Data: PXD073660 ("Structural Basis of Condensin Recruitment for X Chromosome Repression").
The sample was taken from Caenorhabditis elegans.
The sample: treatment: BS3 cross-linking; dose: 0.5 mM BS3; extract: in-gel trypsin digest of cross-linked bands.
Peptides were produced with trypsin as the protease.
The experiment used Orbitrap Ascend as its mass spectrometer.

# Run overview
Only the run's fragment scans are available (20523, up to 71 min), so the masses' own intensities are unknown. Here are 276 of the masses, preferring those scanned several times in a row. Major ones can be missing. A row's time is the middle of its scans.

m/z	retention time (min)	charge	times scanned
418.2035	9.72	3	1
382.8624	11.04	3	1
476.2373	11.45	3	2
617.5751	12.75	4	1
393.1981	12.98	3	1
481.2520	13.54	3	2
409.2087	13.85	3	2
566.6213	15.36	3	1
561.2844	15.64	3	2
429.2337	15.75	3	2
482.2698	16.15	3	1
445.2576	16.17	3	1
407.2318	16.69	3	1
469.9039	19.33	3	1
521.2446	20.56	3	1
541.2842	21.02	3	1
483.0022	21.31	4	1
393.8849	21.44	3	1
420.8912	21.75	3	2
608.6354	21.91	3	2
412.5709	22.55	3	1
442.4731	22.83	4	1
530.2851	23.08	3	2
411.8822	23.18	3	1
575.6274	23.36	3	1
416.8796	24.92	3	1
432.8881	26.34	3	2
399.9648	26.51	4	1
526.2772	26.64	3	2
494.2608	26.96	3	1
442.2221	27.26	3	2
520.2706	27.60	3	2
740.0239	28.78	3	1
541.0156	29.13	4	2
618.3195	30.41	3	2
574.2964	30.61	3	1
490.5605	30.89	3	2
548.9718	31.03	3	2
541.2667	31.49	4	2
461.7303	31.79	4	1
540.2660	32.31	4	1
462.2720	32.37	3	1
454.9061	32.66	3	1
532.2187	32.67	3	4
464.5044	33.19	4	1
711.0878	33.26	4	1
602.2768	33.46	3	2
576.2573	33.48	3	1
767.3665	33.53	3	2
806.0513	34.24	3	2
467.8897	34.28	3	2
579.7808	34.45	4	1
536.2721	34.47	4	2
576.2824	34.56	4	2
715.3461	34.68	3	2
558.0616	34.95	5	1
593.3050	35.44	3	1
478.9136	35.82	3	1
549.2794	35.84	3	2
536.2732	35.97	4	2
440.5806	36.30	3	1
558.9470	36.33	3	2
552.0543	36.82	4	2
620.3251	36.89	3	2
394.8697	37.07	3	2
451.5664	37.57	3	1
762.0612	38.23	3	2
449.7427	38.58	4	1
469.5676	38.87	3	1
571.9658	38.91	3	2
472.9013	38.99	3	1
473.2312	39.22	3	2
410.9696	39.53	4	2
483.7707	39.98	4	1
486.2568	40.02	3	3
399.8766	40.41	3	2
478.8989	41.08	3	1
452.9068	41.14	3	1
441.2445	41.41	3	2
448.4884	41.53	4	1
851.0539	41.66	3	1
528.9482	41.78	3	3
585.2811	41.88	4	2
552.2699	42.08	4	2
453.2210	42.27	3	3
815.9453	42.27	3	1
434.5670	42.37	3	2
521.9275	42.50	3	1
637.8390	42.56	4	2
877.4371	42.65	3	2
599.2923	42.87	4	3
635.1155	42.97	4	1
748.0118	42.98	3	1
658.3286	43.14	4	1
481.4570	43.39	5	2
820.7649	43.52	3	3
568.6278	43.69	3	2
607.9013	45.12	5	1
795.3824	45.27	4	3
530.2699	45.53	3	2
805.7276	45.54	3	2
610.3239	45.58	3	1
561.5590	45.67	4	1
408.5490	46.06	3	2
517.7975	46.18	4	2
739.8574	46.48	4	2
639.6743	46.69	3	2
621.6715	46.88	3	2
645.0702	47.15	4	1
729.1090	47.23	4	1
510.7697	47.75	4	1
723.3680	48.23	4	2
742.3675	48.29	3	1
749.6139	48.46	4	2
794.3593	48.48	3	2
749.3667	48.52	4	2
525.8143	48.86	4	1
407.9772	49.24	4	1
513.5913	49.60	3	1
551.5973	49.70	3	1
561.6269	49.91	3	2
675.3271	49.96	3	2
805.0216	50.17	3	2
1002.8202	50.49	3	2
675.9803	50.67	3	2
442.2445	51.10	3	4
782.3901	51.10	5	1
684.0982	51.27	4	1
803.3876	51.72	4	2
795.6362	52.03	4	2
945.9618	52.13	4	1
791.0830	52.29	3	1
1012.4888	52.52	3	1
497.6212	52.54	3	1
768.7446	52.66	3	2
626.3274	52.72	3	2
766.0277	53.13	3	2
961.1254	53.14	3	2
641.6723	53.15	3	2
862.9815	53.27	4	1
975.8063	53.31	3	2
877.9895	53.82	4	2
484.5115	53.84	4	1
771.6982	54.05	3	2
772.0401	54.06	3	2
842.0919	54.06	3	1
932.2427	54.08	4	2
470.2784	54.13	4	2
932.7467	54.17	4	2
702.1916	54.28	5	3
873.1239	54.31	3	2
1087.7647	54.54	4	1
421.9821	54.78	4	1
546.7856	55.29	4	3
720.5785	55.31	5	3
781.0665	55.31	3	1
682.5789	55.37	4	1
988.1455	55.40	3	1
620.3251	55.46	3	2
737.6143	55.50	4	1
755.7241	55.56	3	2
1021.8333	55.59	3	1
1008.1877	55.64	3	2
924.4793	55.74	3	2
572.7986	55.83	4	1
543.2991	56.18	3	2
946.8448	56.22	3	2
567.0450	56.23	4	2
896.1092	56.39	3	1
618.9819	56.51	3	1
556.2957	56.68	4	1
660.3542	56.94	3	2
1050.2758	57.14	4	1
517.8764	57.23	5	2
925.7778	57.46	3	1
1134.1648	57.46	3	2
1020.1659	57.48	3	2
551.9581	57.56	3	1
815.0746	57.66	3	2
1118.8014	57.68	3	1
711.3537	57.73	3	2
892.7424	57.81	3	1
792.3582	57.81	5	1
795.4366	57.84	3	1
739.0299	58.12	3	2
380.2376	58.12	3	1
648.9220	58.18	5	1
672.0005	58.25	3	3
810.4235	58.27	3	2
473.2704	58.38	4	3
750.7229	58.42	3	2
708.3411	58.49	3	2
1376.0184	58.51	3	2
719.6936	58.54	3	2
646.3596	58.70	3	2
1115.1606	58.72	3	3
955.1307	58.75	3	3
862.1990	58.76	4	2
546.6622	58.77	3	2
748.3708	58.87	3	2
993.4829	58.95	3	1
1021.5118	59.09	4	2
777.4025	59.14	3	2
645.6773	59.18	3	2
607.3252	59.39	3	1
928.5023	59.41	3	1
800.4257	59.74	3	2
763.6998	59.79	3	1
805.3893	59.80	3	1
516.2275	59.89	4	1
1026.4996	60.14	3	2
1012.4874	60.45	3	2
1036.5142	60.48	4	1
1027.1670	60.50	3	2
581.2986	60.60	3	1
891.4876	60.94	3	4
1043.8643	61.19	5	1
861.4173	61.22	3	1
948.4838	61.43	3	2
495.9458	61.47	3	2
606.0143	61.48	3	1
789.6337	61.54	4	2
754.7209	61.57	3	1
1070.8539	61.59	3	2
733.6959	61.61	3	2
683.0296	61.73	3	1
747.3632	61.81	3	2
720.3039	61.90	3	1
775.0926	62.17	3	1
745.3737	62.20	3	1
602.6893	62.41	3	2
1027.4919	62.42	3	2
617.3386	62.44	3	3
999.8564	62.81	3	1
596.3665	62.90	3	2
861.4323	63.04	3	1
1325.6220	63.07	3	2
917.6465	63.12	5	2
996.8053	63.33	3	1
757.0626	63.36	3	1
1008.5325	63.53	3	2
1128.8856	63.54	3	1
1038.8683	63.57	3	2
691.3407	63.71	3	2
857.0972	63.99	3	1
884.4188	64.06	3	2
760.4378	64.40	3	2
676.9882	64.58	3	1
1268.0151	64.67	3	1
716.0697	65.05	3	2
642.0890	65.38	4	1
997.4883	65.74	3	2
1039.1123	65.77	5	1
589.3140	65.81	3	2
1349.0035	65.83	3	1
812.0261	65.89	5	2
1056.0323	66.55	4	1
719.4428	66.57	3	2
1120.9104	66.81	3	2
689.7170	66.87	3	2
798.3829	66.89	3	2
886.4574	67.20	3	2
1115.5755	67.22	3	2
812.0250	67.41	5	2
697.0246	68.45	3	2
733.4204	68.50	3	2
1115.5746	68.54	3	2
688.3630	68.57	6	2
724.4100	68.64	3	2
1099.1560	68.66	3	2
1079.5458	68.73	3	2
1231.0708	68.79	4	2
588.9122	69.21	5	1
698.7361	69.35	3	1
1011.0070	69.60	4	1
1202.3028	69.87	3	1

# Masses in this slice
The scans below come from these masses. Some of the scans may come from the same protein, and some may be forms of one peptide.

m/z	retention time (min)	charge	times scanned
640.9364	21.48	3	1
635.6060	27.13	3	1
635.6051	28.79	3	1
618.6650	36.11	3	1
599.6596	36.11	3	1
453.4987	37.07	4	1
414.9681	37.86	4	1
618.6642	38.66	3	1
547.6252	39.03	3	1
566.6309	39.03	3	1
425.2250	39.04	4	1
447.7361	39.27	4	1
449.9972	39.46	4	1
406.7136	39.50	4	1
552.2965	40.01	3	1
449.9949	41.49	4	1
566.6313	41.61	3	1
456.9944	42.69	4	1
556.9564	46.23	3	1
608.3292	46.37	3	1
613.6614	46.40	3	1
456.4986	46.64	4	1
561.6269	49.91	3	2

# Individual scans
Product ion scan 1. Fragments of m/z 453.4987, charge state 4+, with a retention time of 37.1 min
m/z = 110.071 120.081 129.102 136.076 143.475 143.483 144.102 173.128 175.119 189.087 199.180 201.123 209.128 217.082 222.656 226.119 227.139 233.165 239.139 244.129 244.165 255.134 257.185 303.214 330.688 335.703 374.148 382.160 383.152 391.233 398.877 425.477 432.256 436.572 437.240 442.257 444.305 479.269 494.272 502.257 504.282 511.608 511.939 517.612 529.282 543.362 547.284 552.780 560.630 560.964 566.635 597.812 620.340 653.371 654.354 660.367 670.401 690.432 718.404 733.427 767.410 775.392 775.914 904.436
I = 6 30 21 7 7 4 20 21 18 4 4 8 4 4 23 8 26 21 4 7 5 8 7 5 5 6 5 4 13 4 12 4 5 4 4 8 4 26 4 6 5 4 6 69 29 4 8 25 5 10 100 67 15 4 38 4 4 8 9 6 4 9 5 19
Best match: LFDKIHC(pam)VNPEIRR, fairly high
From: Chromosome condensation protein dpy-27 (dpy-27, P48996)
Assigned peaks: [(110.07, "immonium H"), (120.08, "immonium F"), (175.12, "y1+"), (222.66, "y3++"), (233.17, "a2+"), (244.13, "b4-NH3++"), (335.70, "y5++"), (398.88, "y9+++"), (436.57, "y10+++"), (442.26, "y7++"), (444.31, "y3+"), (479.27, "y11+++"), (494.27, "DKIH internal"), (504.28, "b4+"), (517.61, "y12+++"), (529.28, "y8++"), (566.64, "y13+++"), (597.81, "y9++"), (653.37, "y5-NH3+"), (654.35, "y10++"), (670.40, "y5+"), (718.40, "y11++"), (767.41, "y6-NH3+"), (775.91, "y12++")]

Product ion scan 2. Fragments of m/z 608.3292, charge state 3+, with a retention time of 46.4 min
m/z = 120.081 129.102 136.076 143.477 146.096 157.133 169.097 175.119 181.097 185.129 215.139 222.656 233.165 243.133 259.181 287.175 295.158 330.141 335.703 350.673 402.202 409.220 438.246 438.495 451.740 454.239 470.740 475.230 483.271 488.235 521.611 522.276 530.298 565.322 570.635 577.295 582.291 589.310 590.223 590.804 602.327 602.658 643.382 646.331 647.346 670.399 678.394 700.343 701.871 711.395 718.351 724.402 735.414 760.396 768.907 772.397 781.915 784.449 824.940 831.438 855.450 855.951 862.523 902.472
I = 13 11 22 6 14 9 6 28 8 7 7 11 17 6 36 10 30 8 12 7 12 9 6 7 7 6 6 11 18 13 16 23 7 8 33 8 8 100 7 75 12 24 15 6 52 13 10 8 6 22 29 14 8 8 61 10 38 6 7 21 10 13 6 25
Relative to scan 1, the neutral mass is about 12.00 Da heavier. The peaks in common include scan 1's y1+, y3++, y5+ and y5++.
Best match: (+26)-LFDKIHC(cam)VNPEIRR, low
From: Chromosome condensation protein dpy-27 (dpy-27, P48996), if the peptide is right
Assigned peaks: [(120.08, "immonium F"), (175.12, "y1+"), (215.14, "EI-CO internal"), (222.66, "y3++"), (243.13, "EI internal"), (259.18, "a2+"), (287.18, "b2+"), (335.70, "y5++"), (402.20, "b3+"), (470.74, "b7++"), (522.28, "y8++"), (530.30, "b4+"), (577.30, "b9++"), (582.29, "y9-NH3++"), (590.80, "y9++"), (602.33, "prec-H2O+++"), (602.66, "prec-NH3+++"), (643.38, "b5+"), (647.35, "y10++"), (670.40, "y5+"), (711.40, "y11++"), (760.40, "y12-NH3++"), (768.91, "y12++"), (784.45, "y6+"), (824.94, "b13++")]

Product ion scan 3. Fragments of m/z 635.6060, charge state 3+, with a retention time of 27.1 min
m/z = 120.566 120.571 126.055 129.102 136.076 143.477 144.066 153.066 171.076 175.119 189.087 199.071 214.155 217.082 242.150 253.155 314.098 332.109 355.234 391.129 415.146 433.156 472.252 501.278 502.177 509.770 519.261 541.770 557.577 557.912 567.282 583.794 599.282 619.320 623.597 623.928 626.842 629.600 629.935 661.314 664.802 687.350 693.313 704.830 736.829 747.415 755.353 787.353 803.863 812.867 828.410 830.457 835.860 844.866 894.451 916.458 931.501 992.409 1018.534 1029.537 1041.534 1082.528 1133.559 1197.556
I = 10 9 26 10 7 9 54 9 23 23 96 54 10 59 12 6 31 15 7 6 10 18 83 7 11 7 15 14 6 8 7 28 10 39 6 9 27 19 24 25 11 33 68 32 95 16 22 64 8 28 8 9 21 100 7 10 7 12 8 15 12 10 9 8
Best match: DTDTSGMDSTM(ox)KFPAER, high
From: Chromosome condensation protein dpy-27 (dpy-27, P48996)
Assigned peaks: [(175.12, "y1+"), (189.09, "a2+"), (199.07, "b2-H2O+"), (217.08, "b2+"), (314.10, "b3-H2O+"), (332.11, "b3+"), (391.13, "SGMD internal"), (415.15, "b4-H2O+"), (433.16, "b4+"), (472.25, "y4+"), (502.18, "b5-H2O+"), (509.77, "y9-CH4SO++"), (541.77, "y9++"), (567.28, "y10-CH4SO++"), (599.28, "y10++"), (619.32, "y5+"), (629.60, "prec-H2O+++"), (629.94, "prec-NH3+++"), (661.31, "y12-CH4SO++"), (664.80, "y11++"), (693.31, "y12++"), (704.83, "y13-CH4SO++"), (736.83, "y13++"), (747.42, "y6+"), (755.35, "y14-CH4SO++"), (787.35, "y14++"), (812.87, "y15-CH4SO++"), (830.46, "y7-CH4SO+"), (835.86, "y15-H2O++"), (844.87, "y15++"), (894.45, "y7+"), (931.50, "y8-CH4SO+"), (1018.53, "y9-CH4SO+"), (1082.53, "y9+"), (1133.56, "y10-CH4SO+"), (1197.56, "y10+")]

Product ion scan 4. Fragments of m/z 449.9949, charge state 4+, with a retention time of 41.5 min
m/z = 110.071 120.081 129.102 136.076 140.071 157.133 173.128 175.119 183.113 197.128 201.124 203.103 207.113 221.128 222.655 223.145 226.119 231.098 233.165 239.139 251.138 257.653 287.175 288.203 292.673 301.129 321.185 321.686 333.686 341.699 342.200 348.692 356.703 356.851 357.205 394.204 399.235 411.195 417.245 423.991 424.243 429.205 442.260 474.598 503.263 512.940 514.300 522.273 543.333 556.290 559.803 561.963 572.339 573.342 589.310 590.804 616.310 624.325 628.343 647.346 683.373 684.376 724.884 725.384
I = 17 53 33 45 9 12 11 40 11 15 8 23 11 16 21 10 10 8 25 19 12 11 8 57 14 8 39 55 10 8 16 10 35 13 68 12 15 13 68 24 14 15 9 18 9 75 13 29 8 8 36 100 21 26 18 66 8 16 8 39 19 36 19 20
Compared with scan 1, the neutral mass is about 14.02 Da lighter. Shared peaks include that scan's y1+, y3++ and y7++. Shifted by that mass, divided by the ion's charge: scan 1's y8++ to 522.27, y9++ to 590.80, y9+++ to 394.20, y10++ to 647.35, y11+++ to 474.60.
Best match: LFDKIHC(cam)VNPEIRR, high
From: Chromosome condensation protein dpy-27 (dpy-27, P48996)
Assigned peaks: [(110.07, "immonium H"), (120.08, "immonium F"), (175.12, "y1+"), (222.66, "y3++"), (233.17, "a2+"), (287.18, "y4++"), (394.20, "y9+++"), (399.24, "EIR internal"), (442.26, "y7++"), (474.60, "y11+++"), (512.94, "y12+++"), (522.27, "y8++"), (561.96, "y13+++"), (573.34, "y4+"), (590.80, "y9++"), (647.35, "y10++")]

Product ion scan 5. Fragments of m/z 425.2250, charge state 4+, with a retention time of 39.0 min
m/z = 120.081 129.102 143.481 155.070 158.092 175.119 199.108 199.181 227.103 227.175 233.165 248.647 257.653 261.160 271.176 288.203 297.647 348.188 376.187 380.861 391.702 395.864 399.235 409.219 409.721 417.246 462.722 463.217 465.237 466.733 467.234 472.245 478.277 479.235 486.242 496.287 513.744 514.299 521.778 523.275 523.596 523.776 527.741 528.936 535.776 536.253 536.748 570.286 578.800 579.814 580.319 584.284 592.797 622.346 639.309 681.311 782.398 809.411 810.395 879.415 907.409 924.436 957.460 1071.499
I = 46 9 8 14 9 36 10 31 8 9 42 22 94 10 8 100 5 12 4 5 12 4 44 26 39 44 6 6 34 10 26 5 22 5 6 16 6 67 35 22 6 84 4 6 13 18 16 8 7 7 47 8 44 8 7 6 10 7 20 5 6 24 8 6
Best match: LFDKIH(cam)C(cam)VNPEIR, very low or LFDK(cam)IHC(cam)VNPEIR, very low or (cam)-LFDKIHC(cam)VNPEIR, very low
From: Chromosome condensation protein dpy-27 (dpy-27, P48996), if the peptide is right
Assigned peaks (first sequence): [(120.08, "immonium F"), (158.09, "y1-NH3+"), (175.12, "y1+"), (199.11, "PE-CO internal"), (227.10, "PE internal"), (233.17, "a2+"), (248.65, "y4-H2O++"), (257.65, "y4++"), (261.16, "b2+"), (271.18, "y2-NH3+"), (288.20, "y2+"), (348.19, "a3+"), (376.19, "b3+"), (399.24, "y3-H2O+"), (417.25, "y3+"), (486.24, "b7++"), (496.29, "y4-H2O+"), (514.30, "y4+"), (528.94, "y12+++"), (535.78, "b8++"), (584.28, "b9-NH3++"), (592.80, "b9++")]

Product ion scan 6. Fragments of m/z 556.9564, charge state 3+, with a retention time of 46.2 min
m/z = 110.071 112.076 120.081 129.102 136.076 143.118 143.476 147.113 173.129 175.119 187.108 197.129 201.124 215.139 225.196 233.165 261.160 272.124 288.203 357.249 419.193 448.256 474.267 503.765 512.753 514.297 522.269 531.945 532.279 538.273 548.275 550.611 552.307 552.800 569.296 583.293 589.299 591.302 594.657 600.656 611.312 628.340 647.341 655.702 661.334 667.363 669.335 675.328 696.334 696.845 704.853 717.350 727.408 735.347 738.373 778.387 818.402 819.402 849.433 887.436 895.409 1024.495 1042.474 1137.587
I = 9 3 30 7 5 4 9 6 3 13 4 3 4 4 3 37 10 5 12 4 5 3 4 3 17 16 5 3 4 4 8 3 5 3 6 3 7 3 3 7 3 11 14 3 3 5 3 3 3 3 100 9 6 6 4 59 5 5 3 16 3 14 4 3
Relative to scan 1, the neutral mass is about 142.12 Da lighter. Recurring here: that scan's y1+. Shifted by that mass, divided by the ion's charge: that scan's y11++ to 647.34 (y10++ here), y12++ to 704.85 (y11++ here).
Best match: LFDK(fo)IHC(cam)VNPEIR, fairly high
From: Chromosome condensation protein dpy-27 (dpy-27, P48996)
Assigned peaks: [(110.07, "immonium H"), (120.08, "immonium F"), (175.12, "y1+"), (233.17, "a2+"), (261.16, "b2+"), (272.12, "DK(fo) internal"), (288.20, "y2+"), (419.19, "FDK(fo) internal"), (512.75, "y8++"), (514.30, "y4+"), (522.27, "DK(fo)IH internal"), (532.28, "b4+"), (569.30, "y9++"), (611.31, "y5-NH3+"), (628.34, "y5+"), (647.34, "y10++"), (696.33, "y11-NH3++"), (704.85, "y11++"), (727.41, "y6+"), (778.39, "y12++"), (887.44, "y7+"), (1024.50, "y8+"), (1137.59, "y9+")]

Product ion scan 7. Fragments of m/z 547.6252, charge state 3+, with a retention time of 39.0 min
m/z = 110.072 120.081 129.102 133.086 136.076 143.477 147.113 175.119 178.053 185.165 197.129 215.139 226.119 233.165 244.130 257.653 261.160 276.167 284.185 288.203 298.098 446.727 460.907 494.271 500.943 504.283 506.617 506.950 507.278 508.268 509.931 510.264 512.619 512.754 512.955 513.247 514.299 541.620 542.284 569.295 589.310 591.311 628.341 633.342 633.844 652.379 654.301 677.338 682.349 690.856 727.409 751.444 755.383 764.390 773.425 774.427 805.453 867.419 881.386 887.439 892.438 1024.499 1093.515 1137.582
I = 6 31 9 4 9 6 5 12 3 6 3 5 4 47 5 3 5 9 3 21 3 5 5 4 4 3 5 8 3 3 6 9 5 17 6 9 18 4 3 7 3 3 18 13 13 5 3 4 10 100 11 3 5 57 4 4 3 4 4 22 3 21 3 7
Against scan 6, the neutral mass is about 27.99 Da lighter. Shared peaks include scan 6's y4+, y5+, y6+, y7+, y8+, y8++, y9+ and y9++. Moved by the same mass, divided by the ion's charge: scan 6's b4+ to 504.28, y10++ to 633.34, y11++ to 690.86, y12++ to 764.39.
Best match: LFDKIHC(cam)VNPEIR, high
From: Chromosome condensation protein dpy-27 (dpy-27, P48996)
Assigned peaks: [(110.07, "immonium H"), (120.08, "immonium F"), (175.12, "y1+"), (233.17, "a2+"), (244.13, "b4-NH3++"), (257.65, "y4++"), (261.16, "b2+"), (288.20, "y2+"), (298.10, "HC(cam) internal"), (460.91, "y11+++"), (494.27, "DKIH internal"), (504.28, "b4+"), (509.93, "y12+++"), (510.26, "y12+++ isotope"), (512.75, "y8++"), (514.30, "y4+"), (541.62, "prec-H2O+++"), (569.30, "y9++"), (628.34, "y5+"), (633.34, "y10++"), (633.84, "y10++ isotope"), (677.34, "b11++"), (682.35, "y11-NH3++"), (690.86, "y11++"), (727.41, "y6+"), (755.38, "y12-H2O++"), (764.39, "y12++"), (887.44, "y7+"), (1024.50, "y8+"), (1137.58, "y9+")]

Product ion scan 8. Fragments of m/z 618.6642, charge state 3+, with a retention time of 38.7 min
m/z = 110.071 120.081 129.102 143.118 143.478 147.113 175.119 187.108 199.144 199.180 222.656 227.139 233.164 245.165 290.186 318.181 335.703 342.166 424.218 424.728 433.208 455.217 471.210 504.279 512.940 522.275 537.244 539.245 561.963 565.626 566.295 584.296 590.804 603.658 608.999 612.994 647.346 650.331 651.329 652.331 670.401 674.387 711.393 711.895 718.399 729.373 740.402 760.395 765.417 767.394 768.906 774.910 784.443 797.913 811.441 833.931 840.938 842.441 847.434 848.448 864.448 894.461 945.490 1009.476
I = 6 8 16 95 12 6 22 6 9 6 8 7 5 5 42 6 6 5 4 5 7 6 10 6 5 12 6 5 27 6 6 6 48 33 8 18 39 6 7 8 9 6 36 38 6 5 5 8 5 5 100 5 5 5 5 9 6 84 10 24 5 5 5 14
Compared with scan 4, this peptide measures about 57.02 Da heavier. Shared peaks include that scan's y1+, y3++, y8++, y9++, y10++, y12+++ and y13+++.
Best match: (cam)-LFDKIHC(cam)VNPEIRR, medium
From: Chromosome condensation protein dpy-27 (dpy-27, P48996), if the peptide is right
Assigned peaks: [(110.07, "immonium H"), (120.08, "immonium F"), (143.12, "a1+"), (175.12, "y1+"), (222.66, "y3++"), (290.19, "a2+"), (318.18, "b2+"), (335.70, "y5++"), (433.21, "b3+"), (504.28, "FDKI internal"), (512.94, "y12+++"), (522.28, "y8++"), (561.96, "y13+++"), (590.80, "y9++"), (612.99, "prec-NH3+++"), (647.35, "y10++"), (670.40, "y5+"), (674.39, "b5+"), (711.39, "y11++"), (711.90, "y11++ isotope"), (760.40, "y12-NH3++"), (768.91, "y12++"), (784.44, "y6+"), (811.44, "b6+"), (833.93, "y13-NH3++"), (842.44, "y13++")]

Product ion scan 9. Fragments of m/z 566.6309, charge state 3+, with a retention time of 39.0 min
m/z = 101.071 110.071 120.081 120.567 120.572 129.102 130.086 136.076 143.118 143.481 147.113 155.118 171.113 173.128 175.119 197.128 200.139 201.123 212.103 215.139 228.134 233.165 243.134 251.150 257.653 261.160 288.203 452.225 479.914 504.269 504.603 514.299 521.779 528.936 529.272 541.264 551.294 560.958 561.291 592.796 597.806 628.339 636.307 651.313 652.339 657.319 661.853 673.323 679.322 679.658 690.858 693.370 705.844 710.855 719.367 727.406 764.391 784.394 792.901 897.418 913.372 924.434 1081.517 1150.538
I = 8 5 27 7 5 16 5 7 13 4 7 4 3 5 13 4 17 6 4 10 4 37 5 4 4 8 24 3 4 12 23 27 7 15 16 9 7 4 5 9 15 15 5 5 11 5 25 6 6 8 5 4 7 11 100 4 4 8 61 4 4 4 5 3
Relative to scan 7, the neutral mass is about 57.02 Da heavier. Shared peaks include that scan's b2+, y1+, y2+, y4+, y4++, y5+ and y6+. Moved by the same mass, divided by the ion's charge: scan 7's b11++ to 705.84, y8+ to 1081.52, y8++ to 541.26, y9++ to 597.81, y10++ to 661.85.
Best match: LFDKIH(cam)C(cam)VNPEIR, fairly high
From: Chromosome condensation protein dpy-27 (dpy-27, P48996)
Assigned peaks: [(110.07, "immonium H"), (120.08, "immonium F"), (175.12, "y1+"), (212.10, "NP internal"), (215.14, "EI-CO internal"), (233.17, "a2+"), (243.13, "EI internal"), (257.65, "y4++"), (261.16, "b2+"), (288.20, "y2+"), (479.91, "y11+++"), (514.30, "y4+"), (528.94, "y12+++"), (529.27, "y12+++ isotope"), (541.26, "y8++"), (551.29, "DKIH(cam) internal"), (560.96, "prec-NH3+++"), (561.29, "prec-NH3+++ isotope"), (592.80, "b9++"), (597.81, "y9++"), (628.34, "y5+"), (661.85, "y10++"), (705.84, "b11++"), (710.86, "y11-NH3++"), (719.37, "y11++"), (727.41, "y6+"), (784.39, "y12-NH3++"), (792.90, "y12++"), (1081.52, "y8+")]

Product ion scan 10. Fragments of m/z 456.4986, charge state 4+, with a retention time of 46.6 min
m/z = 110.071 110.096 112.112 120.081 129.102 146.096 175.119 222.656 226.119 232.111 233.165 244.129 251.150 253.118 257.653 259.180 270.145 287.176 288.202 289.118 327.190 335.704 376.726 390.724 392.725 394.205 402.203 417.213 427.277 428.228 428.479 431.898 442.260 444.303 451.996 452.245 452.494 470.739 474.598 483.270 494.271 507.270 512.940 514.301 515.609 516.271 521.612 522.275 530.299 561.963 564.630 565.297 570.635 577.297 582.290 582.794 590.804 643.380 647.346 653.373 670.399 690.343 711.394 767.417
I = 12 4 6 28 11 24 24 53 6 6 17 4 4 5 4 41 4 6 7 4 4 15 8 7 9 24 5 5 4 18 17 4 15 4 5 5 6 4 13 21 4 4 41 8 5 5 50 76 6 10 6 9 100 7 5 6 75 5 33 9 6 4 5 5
Against scan 4, this peptide measures about 26.01 Da heavier. Recurring here: that scan's y7++, y8++, y9++, y9+++, y10++, y11+++, y12+++ and y13+++.
Best match: (+26)-LFDKIHC(cam)VNPEIRR, medium
From: Chromosome condensation protein dpy-27 (dpy-27, P48996), if the peptide is right
Assigned peaks: [(110.07, "immonium H"), (112.11, "a1+"), (120.08, "immonium F"), (175.12, "y1+"), (222.66, "y3++"), (244.13, "DK internal"), (251.15, "IH internal"), (259.18, "a2+"), (287.18, "b2+"), (327.19, "y5-NH3++"), (335.70, "y5++"), (390.72, "b6++"), (392.73, "y6++"), (394.21, "y9+++"), (402.20, "b3+"), (427.28, "y3-NH3+"), (431.90, "y10+++"), (442.26, "y7++"), (444.30, "y3+"), (452.00, "prec-H2O++++"), (452.25, "prec-NH3++++"), (452.49, "prec-NH3++++ isotope"), (470.74, "b7++"), (474.60, "y11+++"), (494.27, "DKIH internal"), (512.94, "y12+++"), (522.28, "y8++"), (530.30, "b4+"), (561.96, "y13+++"), (577.30, "b9++"), (582.29, "y9-NH3++"), (582.79, "y9-NH3++ isotope"), (590.80, "y9++"), (643.38, "b5+"), (647.35, "y10++"), (653.37, "y5-NH3+"), (670.40, "y5+"), (690.34, "b11++"), (711.39, "y11++"), (767.42, "y6-NH3+")]

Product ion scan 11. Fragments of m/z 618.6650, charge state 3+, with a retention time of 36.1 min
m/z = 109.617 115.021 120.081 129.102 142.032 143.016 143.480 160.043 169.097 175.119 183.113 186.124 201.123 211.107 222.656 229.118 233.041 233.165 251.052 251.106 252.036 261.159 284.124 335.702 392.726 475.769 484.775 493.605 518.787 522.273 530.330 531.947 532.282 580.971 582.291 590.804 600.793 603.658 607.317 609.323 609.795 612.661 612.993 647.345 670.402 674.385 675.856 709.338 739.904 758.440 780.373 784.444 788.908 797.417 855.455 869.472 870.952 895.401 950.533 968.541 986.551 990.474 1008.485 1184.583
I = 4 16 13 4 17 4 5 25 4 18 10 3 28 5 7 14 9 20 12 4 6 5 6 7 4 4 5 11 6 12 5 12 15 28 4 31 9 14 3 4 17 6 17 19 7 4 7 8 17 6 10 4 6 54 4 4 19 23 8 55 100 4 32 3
Compared with scan 4, this peptide measures about 57.02 Da heavier. Recurring here: that scan's y1+, y3++, y8++, y9++ and y10++. Moved by the same mass, divided by the ion's charge: scan 4's y11+++ to 493.61, y12+++ to 531.95, y13+++ to 580.97.
Best match: LFDK(cam)IHC(cam)VNPEIRR, medium
From: Chromosome condensation protein dpy-27 (dpy-27, P48996), if the peptide is right
Assigned peaks: [(120.08, "immonium F"), (175.12, "y1+"), (222.66, "y3++"), (233.17, "a2+"), (261.16, "b2+"), (335.70, "y5++"), (392.73, "y6++"), (493.61, "y11+++"), (522.27, "y8++"), (531.95, "y12+++"), (532.28, "y12+++ isotope"), (580.97, "y13+++"), (582.29, "y9-NH3++"), (590.80, "y9++"), (612.66, "prec-H2O+++"), (612.99, "prec-NH3+++"), (647.35, "y10++"), (670.40, "y5+"), (674.39, "b5+"), (739.90, "y11++"), (784.44, "y6+"), (788.91, "y12-NH3++"), (797.42, "y12++"), (870.95, "y13++"), (1184.58, "b9+")]

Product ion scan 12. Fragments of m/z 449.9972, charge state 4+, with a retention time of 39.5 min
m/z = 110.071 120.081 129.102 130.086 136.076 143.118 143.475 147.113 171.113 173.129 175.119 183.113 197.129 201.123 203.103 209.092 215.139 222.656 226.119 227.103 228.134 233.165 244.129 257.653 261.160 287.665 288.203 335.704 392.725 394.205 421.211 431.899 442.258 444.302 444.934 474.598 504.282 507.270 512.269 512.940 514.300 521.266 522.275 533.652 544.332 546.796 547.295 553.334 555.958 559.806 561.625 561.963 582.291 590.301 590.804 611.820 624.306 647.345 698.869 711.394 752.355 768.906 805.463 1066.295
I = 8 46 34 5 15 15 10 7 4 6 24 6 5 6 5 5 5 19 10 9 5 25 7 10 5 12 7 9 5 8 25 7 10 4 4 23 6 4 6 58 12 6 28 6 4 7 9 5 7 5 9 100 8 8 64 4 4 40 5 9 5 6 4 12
Same precursor as scan 4, but 2 min earlier. The peaks in common include scan 4's y7++, y8++, y9++, y9+++, y10++, y11+++, y12+++ and y13+++.
Best match: LFDKIHC(cam)VNPEIRR, high
From: Chromosome condensation protein dpy-27 (dpy-27, P48996)
Assigned peaks: [(110.07, "immonium H"), (120.08, "immonium F"), (175.12, "y1+"), (209.09, "PE-H2O internal"), (222.66, "y3++"), (227.10, "PE internal"), (233.17, "a2+"), (244.13, "b4-NH3++"), (261.16, "b2+"), (335.70, "y5++"), (392.73, "y6++"), (394.21, "y9+++"), (431.90, "y10+++"), (442.26, "y7++"), (444.30, "y3+"), (474.60, "y11+++"), (504.28, "b4+"), (507.27, "b8++"), (512.94, "y12+++"), (522.28, "y8++"), (561.96, "y13+++"), (582.29, "y9-NH3++"), (590.80, "y9++"), (647.35, "y10++"), (711.39, "y11++"), (768.91, "y12++")]

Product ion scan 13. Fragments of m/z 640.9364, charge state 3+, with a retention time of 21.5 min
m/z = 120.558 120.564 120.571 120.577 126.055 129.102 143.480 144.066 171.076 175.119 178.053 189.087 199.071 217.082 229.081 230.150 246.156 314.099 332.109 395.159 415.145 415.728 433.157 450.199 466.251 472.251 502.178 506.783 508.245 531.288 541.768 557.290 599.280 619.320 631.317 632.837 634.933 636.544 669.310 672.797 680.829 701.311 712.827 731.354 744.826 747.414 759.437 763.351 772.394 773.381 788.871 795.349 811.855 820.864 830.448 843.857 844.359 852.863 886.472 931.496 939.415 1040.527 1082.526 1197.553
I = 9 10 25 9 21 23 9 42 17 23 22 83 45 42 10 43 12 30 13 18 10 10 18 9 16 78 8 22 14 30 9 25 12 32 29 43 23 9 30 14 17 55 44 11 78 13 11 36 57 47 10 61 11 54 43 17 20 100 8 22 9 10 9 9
Against scan 3, the neutral mass is about 15.99 Da heavier. Shared peaks include scan 3's y1+, y4+, y5+, y6+, y9+, y9++, y10+ and y10++. Moved by the same mass, divided by the ion's charge: scan 3's y11++ to 672.80, y12++ to 701.31, y13++ to 744.83, y14++ to 795.35, y15++ to 852.86.
Best match: DTDTSGM(ox)DSTM(ox)KFPAER, high
From: Chromosome condensation protein dpy-27 (dpy-27, P48996)
Assigned peaks: [(175.12, "y1+"), (189.09, "a2+"), (199.07, "b2-H2O+"), (217.08, "b2+"), (314.10, "b3-H2O+"), (332.11, "b3+"), (415.15, "b4-H2O+"), (433.16, "b4+"), (472.25, "y4+"), (502.18, "b5-H2O+"), (541.77, "y9++"), (599.28, "y10++"), (619.32, "y5+"), (634.93, "prec-H2O+++"), (669.31, "y12-CH4SO++"), (672.80, "y11++"), (701.31, "y12++"), (712.83, "y13-CH4SO++"), (744.83, "y13++"), (747.41, "y6+"), (763.35, "y14-CH4SO++"), (795.35, "y14++"), (820.86, "y15-CH4SO++"), (830.45, "y7-CH4SO+"), (843.86, "y15-H2O++"), (844.36, "y15-H2O++ isotope"), (852.86, "y15++"), (931.50, "y8-CH4SO+"), (1082.53, "y9+"), (1197.55, "y10+")]

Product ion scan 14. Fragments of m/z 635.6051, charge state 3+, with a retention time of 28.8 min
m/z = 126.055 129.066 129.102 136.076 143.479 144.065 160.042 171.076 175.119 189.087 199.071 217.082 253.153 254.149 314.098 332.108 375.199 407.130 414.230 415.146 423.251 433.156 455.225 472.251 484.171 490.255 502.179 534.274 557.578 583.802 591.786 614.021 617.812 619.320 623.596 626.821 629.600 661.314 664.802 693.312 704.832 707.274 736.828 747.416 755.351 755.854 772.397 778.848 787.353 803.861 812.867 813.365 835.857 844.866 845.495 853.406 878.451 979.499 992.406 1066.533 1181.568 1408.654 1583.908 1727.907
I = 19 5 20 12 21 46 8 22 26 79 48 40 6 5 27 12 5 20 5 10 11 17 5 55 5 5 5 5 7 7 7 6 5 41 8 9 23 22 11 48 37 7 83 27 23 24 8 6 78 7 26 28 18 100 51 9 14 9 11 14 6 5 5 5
The same precursor as scan 3, but 2 min later. A modification may sit on another residue here, which would move the fragments between the two sites. Recurring here: scan 3's y4+, y5+, y6+, y11++, y12++, y13++, y14++ and y15++.
Best match: DTDTSGM(ox)DSTMKFPAER, high
From: Chromosome condensation protein dpy-27 (dpy-27, P48996)
Assigned peaks: [(175.12, "y1+"), (189.09, "a2+"), (199.07, "b2-H2O+"), (217.08, "b2+"), (314.10, "b3-H2O+"), (332.11, "b3+"), (375.20, "y3+"), (415.15, "b4-H2O+"), (433.16, "b4+"), (455.23, "y4-NH3+"), (472.25, "y4+"), (490.26, "y8++"), (502.18, "b5-H2O+"), (619.32, "y5+"), (629.60, "prec-H2O+++"), (661.31, "y12-CH4SO++"), (664.80, "y11++"), (693.31, "y12++"), (704.83, "y13-CH4SO++"), (736.83, "y13++"), (747.42, "y6+"), (755.35, "y14-CH4SO++"), (755.85, "y14-CH4SO++ isotope"), (787.35, "y14++"), (812.87, "y15-CH4SO++"), (813.37, "y15-CH4SO++ isotope"), (835.86, "y15-H2O++"), (844.87, "y15++"), (878.45, "y7+"), (979.50, "y8+"), (1066.53, "y9+"), (1181.57, "y10+"), (1408.65, "y13-CH4SO+")]

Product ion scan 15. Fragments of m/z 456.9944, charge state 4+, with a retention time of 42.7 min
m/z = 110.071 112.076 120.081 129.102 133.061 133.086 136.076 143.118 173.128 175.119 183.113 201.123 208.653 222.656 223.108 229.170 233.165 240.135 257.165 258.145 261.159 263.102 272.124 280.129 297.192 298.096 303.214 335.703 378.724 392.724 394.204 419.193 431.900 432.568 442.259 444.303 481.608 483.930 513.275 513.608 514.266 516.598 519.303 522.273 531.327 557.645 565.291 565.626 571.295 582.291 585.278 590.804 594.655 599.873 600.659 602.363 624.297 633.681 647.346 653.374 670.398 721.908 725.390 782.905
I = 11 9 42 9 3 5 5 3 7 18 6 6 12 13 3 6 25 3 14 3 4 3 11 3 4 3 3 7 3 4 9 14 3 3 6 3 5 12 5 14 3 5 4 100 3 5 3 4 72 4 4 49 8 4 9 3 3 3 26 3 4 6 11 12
Relative to scan 12, this peptide measures about 27.99 Da heavier. Recurring here: that scan's y5++, y6++, y7++, y8++, y9++, y9+++, y10++ and y10+++. Shifted by that mass, divided by the ion's charge: that scan's y11++ to 725.39, y11+++ to 483.93, y12++ to 782.91, y13+++ to 571.30.
Best match: LFDK(fo)IHC(cam)VNPEIRR, fairly high
From: Chromosome condensation protein dpy-27 (dpy-27, P48996)
Assigned peaks: [(110.07, "immonium H"), (120.08, "immonium F"), (175.12, "y1+"), (222.66, "y3++"), (233.17, "a2+"), (261.16, "b2+"), (263.10, "FD internal"), (272.12, "DK(fo) internal"), (298.10, "HC(cam) internal"), (335.70, "y5++"), (392.72, "y6++"), (394.20, "y9+++"), (419.19, "FDK(fo) internal"), (431.90, "y10+++"), (442.26, "y7++"), (444.30, "y3+"), (483.93, "y11+++"), (514.27, "b4-H2O+"), (522.27, "y8++"), (571.30, "y13+++"), (582.29, "y9-NH3++"), (590.80, "y9++"), (647.35, "y10++"), (653.37, "y5-NH3+"), (670.40, "y5+"), (725.39, "y11++"), (782.91, "y12++")]

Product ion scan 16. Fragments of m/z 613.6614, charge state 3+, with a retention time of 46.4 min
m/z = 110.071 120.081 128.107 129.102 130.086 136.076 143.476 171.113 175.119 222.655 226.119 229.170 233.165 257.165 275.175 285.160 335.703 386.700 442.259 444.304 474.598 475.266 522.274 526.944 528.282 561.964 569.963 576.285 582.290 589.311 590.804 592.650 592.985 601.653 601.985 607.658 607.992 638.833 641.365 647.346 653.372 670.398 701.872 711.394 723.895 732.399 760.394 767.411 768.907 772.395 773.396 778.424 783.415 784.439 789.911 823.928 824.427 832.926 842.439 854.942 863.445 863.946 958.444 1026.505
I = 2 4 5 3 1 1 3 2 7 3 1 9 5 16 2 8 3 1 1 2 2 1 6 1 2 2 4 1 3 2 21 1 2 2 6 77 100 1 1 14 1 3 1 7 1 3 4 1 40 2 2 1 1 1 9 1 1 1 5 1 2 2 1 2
Relative to scan 12, the neutral mass is about 42.00 Da heavier. Recurring here: that scan's y7++, y8++, y9++, y10++, y11++, y11+++, y12++ and y13+++.
Best match: (ac)-LFDKIHC(cam)VNPEIRR, fairly high
From: Chromosome condensation protein dpy-27 (dpy-27, P48996)
Assigned peaks: [(110.07, "immonium H"), (120.08, "immonium F"), (128.11, "a1+"), (175.12, "y1+"), (222.66, "y3++"), (275.18, "a2+"), (285.16, "b2-H2O+"), (335.70, "y5++"), (442.26, "y7++"), (444.30, "y3+"), (474.60, "y11+++"), (522.27, "y8++"), (528.28, "b4-H2O+"), (561.96, "y13+++"), (576.29, "b9-H2O++"), (582.29, "y9-NH3++"), (590.80, "y9++"), (607.66, "prec-H2O+++"), (607.99, "prec-H2O+++ isotope"), (638.83, "y10-NH3++"), (641.37, "b5-H2O+"), (647.35, "y10++"), (653.37, "y5-NH3+"), (670.40, "y5+"), (711.39, "y11++"), (760.39, "y12-NH3++"), (767.41, "y6-NH3+"), (768.91, "y12++"), (778.42, "b6-H2O+"), (784.44, "y6+"), (823.93, "b13-H2O++"), (824.43, "b13-H2O++ isotope"), (832.93, "b13++"), (842.44, "y13++"), (1026.51, "y8-NH3+")]

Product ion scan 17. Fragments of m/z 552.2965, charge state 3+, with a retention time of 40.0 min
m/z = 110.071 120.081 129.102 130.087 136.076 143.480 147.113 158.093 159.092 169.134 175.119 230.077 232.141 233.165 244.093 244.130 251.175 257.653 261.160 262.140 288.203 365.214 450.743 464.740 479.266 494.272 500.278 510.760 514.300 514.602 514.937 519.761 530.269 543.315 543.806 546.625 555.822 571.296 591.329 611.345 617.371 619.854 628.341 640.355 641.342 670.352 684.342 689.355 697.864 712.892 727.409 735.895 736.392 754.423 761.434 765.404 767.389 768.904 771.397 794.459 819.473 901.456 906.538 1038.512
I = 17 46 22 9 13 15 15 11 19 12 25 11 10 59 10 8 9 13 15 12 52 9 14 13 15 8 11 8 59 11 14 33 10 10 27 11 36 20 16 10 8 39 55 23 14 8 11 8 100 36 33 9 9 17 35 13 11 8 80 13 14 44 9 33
Relative to scan 7, this peptide measures about 14.01 Da heavier. Recurring here: that scan's b2+, y1+, y2+, y4+, y4++, y5+ and y6+. Moved by the same mass, divided by the ion's charge: that scan's b11++ to 684.34, y7+ to 901.46, y8+ to 1038.51, y8++ to 519.76, y10++ to 640.36.
Best match: LFDKIHC(pam)VNPEIR, fairly high
From: Chromosome condensation protein dpy-27 (dpy-27, P48996)
Assigned peaks: [(110.07, "immonium H"), (120.08, "immonium F"), (158.09, "y1-NH3+"), (175.12, "y1+"), (233.17, "a2+"), (244.13, "b4-NH3++"), (257.65, "y4++"), (261.16, "b2+"), (288.20, "y2+"), (464.74, "b7++"), (494.27, "DKIH internal"), (510.76, "y8-H2O++"), (514.30, "y4+"), (514.60, "y12+++"), (514.94, "y12+++ isotope"), (519.76, "y8++"), (546.63, "prec-NH3+++"), (571.30, "b9++"), (617.37, "b5+"), (628.34, "y5+"), (640.36, "y10++"), (684.34, "b11++"), (689.36, "y11-NH3++"), (697.86, "y11++"), (727.41, "y6+"), (754.42, "b6+"), (771.40, "y12++"), (901.46, "y7+"), (1038.51, "y8+")]

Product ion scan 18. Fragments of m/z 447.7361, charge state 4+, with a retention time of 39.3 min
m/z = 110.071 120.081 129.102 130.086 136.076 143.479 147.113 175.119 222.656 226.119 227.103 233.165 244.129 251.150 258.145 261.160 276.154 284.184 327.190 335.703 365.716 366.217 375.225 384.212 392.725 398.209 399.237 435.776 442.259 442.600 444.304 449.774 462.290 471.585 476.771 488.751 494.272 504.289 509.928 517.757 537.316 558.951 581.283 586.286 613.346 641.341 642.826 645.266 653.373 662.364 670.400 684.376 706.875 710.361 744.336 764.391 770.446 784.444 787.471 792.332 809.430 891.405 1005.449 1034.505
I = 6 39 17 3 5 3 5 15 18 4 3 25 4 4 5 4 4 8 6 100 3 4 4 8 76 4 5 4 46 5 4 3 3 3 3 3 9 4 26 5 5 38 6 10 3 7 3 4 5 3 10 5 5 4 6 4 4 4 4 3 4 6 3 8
Against scan 4, this peptide measures about 9.04 Da lighter. Shared peaks include that scan's y1+, y3++ and y7++. Moved by the same mass, divided by the ion's charge: that scan's y8++ to 517.76, y9++ to 586.29, y10++ to 642.83, y11+++ to 471.59, y12+++ to 509.93.
Best match: LFDKIHC(triox)VNPEIRR, fairly high
From: Chromosome condensation protein dpy-27 (dpy-27, P48996)
Assigned peaks: [(110.07, "immonium H"), (120.08, "immonium F"), (175.12, "y1+"), (222.66, "y3++"), (227.10, "PE internal"), (233.17, "a2+"), (244.13, "b4-NH3++"), (251.15, "IH internal"), (261.16, "b2+"), (327.19, "y5-NH3++"), (335.70, "y5++"), (384.21, "y6-NH3++"), (392.73, "y6++"), (399.24, "EIR internal"), (442.26, "y7++"), (444.30, "y3+"), (471.59, "y11+++"), (494.27, "DKIH internal"), (509.93, "y12+++"), (517.76, "y8++"), (558.95, "y13+++"), (586.29, "y9++"), (642.83, "y10++"), (653.37, "y5-NH3+"), (670.40, "y5+"), (706.88, "y11++"), (764.39, "y12++"), (784.44, "y6+"), (1034.51, "y8+")]

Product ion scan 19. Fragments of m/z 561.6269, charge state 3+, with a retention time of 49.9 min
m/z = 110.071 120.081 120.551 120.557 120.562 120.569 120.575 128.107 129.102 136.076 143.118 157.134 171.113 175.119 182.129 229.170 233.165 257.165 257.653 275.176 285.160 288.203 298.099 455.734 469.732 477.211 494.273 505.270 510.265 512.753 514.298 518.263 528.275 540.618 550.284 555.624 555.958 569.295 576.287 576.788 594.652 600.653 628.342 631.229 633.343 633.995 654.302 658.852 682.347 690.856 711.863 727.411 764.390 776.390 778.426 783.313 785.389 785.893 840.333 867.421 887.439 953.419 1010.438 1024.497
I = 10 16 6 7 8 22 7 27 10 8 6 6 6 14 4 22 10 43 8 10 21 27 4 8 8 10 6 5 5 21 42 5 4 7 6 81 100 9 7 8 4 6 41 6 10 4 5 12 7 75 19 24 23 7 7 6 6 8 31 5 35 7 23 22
Against scan 9, this peptide measures about 15.01 Da lighter. Recurring here: scan 9's y1+, y2+, y4+, y4++, y5+ and y6+.
Best match: (ac)-LFDKIHC(cam)VNPEIR, fairly high
From: Chromosome condensation protein dpy-27 (dpy-27, P48996)
Assigned peaks: [(110.07, "immonium H"), (120.08, "immonium F"), (128.11, "a1+"), (175.12, "y1+"), (257.65, "y4++"), (275.18, "a2+"), (285.16, "b2-H2O+"), (288.20, "y2+"), (298.10, "HC(cam) internal"), (469.73, "b7-H2O++"), (494.27, "DKIH internal"), (512.75, "y8++"), (514.30, "y4+"), (528.28, "b8++"), (555.62, "prec-H2O+++"), (555.96, "prec-H2O+++ isotope"), (569.30, "y9++"), (576.29, "b9-H2O++"), (576.79, "b9-H2O++ isotope"), (628.34, "y5+"), (633.34, "y10++"), (682.35, "y11-NH3++"), (690.86, "y11++"), (727.41, "y6+"), (764.39, "y12++"), (778.43, "b6-H2O+"), (887.44, "y7+"), (1024.50, "y8+")]

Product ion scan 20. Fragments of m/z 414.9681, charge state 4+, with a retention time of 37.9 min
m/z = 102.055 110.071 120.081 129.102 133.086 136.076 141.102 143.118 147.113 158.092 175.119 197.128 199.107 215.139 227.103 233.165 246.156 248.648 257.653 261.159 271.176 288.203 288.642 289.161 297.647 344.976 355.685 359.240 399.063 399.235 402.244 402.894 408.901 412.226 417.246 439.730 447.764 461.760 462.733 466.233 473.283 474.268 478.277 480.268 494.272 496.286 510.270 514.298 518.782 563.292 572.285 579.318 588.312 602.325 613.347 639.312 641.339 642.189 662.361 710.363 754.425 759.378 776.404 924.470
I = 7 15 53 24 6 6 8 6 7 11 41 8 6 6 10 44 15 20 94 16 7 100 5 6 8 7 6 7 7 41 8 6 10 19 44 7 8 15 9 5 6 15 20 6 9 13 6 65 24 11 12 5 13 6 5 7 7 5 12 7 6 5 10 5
Compared with scan 7, this peptide measures about 15.99 Da heavier. Shared peaks include that scan's b2+, y1+, y2+, y4+ and y4++. Moved by the same mass, divided by the ion's charge: scan 7's y10++ to 641.34, y11+++ to 466.23.
Best match: LFDKIH(ox)C(cam)VNPEIR, low
From: Chromosome condensation protein dpy-27 (dpy-27, P48996), if the peptide is right
Assigned peaks: [(102.06, "immonium E"), (110.07, "immonium H"), (120.08, "immonium F"), (158.09, "y1-NH3+"), (175.12, "y1+"), (199.11, "PE-CO internal"), (227.10, "PE internal"), (233.17, "a2+"), (248.65, "y4-H2O++"), (257.65, "y4++"), (261.16, "b2+"), (271.18, "y2-NH3+"), (288.20, "y2+"), (399.24, "y3-H2O+"), (417.25, "y3+"), (466.23, "y11+++"), (496.29, "y4-H2O+"), (510.27, "DKIH(ox) internal"), (514.30, "y4+"), (572.29, "b9++"), (641.34, "y10++")]

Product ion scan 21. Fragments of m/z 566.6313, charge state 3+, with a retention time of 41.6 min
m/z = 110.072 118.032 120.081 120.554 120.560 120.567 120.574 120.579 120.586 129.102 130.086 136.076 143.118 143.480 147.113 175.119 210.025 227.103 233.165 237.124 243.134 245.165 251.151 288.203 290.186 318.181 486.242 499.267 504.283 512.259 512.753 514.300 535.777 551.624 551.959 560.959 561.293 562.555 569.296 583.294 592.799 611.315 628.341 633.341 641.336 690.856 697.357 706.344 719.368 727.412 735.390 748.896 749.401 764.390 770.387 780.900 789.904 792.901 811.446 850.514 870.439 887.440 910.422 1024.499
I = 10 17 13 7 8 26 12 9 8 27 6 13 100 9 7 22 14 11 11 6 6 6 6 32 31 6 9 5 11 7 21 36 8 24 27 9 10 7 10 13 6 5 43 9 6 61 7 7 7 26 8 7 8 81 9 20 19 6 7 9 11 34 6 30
Same precursor as scan 9, but 3 min later. A modification may sit on another residue here, which would move the fragments between the two sites. Shared peaks include that scan's b9++, y1+, y2+, y4+, y5+ and y6+.
Best match: (cam)-LFDKIHC(cam)VNPEIR, medium
From: Chromosome condensation protein dpy-27 (dpy-27, P48996), if the peptide is right
Assigned peaks: [(110.07, "immonium H"), (120.08, "immonium F"), (143.12, "a1+"), (175.12, "y1+"), (227.10, "PE internal"), (243.13, "EI internal"), (251.15, "IH internal"), (288.20, "y2+"), (290.19, "a2+"), (318.18, "b2+"), (486.24, "b7++"), (504.28, "FDKI internal"), (512.75, "y8++"), (514.30, "y4+"), (535.78, "b8++"), (560.96, "prec-NH3+++"), (561.29, "prec-NH3+++ isotope"), (569.30, "y9++"), (592.80, "b9++"), (611.32, "y5-NH3+"), (628.34, "y5+"), (633.34, "y10++"), (690.86, "y11++"), (727.41, "y6+"), (764.39, "y12++"), (811.45, "b6+"), (887.44, "y7+"), (1024.50, "y8+")]

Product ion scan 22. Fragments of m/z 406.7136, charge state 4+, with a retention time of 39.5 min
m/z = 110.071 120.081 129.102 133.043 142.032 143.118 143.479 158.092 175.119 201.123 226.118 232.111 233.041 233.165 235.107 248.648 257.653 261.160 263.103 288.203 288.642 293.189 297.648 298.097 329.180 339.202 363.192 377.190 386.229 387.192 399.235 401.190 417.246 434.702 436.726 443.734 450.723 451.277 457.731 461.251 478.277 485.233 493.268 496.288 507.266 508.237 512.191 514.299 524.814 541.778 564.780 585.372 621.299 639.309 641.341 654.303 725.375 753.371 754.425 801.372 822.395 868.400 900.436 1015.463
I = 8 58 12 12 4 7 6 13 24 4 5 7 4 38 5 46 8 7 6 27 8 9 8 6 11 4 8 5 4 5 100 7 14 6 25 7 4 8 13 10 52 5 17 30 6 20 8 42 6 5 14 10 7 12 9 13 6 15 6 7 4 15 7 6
Compared with scan 7, the neutral mass is about 17.03 Da lighter. Shared peaks include that scan's b2+, y1+, y2+, y4+ and y4++.
Best match: LFDKIHC(cam)VN(-nh3)PEIR, fairly high
From: Chromosome condensation protein dpy-27 (dpy-27, P48996)
Assigned peaks: [(110.07, "immonium H"), (120.08, "immonium F"), (133.04, "immonium C(cam)"), (158.09, "y1-NH3+"), (175.12, "y1+"), (233.17, "a2+"), (235.11, "FD-CO internal"), (248.65, "y4-H2O++"), (257.65, "y4++"), (261.16, "b2+"), (263.10, "FD internal"), (288.20, "y2+"), (297.65, "y5-NH3++"), (298.10, "HC(cam) internal"), (399.24, "y3-H2O+"), (417.25, "y3+"), (457.73, "b7++"), (496.29, "y4-H2O+"), (507.27, "b8++"), (514.30, "y4+"), (754.43, "b6+")]

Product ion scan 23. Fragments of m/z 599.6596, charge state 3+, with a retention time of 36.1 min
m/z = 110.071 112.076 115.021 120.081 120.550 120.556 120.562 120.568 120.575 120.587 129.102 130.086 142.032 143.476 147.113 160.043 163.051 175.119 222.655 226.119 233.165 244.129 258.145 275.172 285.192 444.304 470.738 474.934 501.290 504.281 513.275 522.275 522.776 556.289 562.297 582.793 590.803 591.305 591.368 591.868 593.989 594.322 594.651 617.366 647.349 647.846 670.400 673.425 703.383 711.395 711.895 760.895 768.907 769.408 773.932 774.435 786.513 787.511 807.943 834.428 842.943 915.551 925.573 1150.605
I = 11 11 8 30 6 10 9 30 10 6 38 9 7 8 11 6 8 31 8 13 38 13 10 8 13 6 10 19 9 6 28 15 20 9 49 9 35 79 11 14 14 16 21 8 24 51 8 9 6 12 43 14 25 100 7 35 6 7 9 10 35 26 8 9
The same neutral mass as scan 12, in a different charge state, but 3 min earlier. Shared peaks include scan 12's y1+, y3+, y3++, y8++, y9++, y10++, y11++ and y12++.
Best match: LFDKIHC(cam)VNPEIRR, high
From: Chromosome condensation protein dpy-27 (dpy-27, P48996)
Assigned peaks: [(110.07, "immonium H"), (120.08, "immonium F"), (175.12, "y1+"), (222.66, "y3++"), (233.17, "a2+"), (244.13, "b4-NH3++"), (444.30, "y3+"), (504.28, "b4+"), (522.28, "y8++"), (590.80, "y9++"), (617.37, "b5+"), (647.35, "y10++"), (670.40, "y5+"), (711.40, "y11++"), (768.91, "y12++")]

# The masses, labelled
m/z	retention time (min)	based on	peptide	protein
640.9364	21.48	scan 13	DTDTSGM(ox)DSTM(ox)KFPAER	dpy-27
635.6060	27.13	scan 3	DTDTSGMDSTM(ox)KFPAER	dpy-27
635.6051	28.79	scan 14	DTDTSGM(ox)DSTMKFPAER	dpy-27
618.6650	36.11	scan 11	LFDK(cam)IHC(cam)VNPEIRR (uncertain)	dpy-27, if the peptide is right
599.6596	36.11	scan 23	LFDKIHC(cam)VNPEIRR	dpy-27
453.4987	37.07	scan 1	LFDKIHC(pam)VNPEIRR	dpy-27
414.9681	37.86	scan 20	LFDKIH(ox)C(cam)VNPEIR (uncertain)	dpy-27, if the peptide is right
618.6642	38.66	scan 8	(cam)-LFDKIHC(cam)VNPEIRR (uncertain)	dpy-27, if the peptide is right
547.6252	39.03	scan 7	LFDKIHC(cam)VNPEIR	dpy-27
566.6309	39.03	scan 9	LFDKIH(cam)C(cam)VNPEIR	dpy-27
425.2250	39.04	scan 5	LFDKIH(cam)C(cam)VNPEIR (only a guess)	dpy-27, if the peptide is right
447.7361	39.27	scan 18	LFDKIHC(triox)VNPEIRR	dpy-27
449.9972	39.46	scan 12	LFDKIHC(cam)VNPEIRR	dpy-27
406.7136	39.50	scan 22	LFDKIHC(cam)VN(-nh3)PEIR	dpy-27
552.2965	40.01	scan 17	LFDKIHC(pam)VNPEIR	dpy-27
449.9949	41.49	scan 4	LFDKIHC(cam)VNPEIRR	dpy-27
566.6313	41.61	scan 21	(cam)-LFDKIHC(cam)VNPEIR (uncertain)	dpy-27, if the peptide is right
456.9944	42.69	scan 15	LFDK(fo)IHC(cam)VNPEIRR	dpy-27
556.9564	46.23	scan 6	LFDK(fo)IHC(cam)VNPEIR	dpy-27
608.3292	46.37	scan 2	(+26)-LFDKIHC(cam)VNPEIRR (uncertain)	dpy-27, if the peptide is right
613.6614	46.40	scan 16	(ac)-LFDKIHC(cam)VNPEIRR	dpy-27
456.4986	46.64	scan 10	(+26)-LFDKIHC(cam)VNPEIRR (uncertain)	dpy-27, if the peptide is right
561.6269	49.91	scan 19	(ac)-LFDKIHC(cam)VNPEIR	dpy-27

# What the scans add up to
- Scans 1, 3, 4, 6, 7, 9, 12, 13, 14, 15, 16, 17, 18, 19, 22 and 23: 3 peptides of Chromosome condensation protein dpy-27 (dpy-27, P48996). These scans cover residues 685-715 of its 1469 residues. Scans 2, 5, 8, 10, 11, 20 and 21 may belong here too.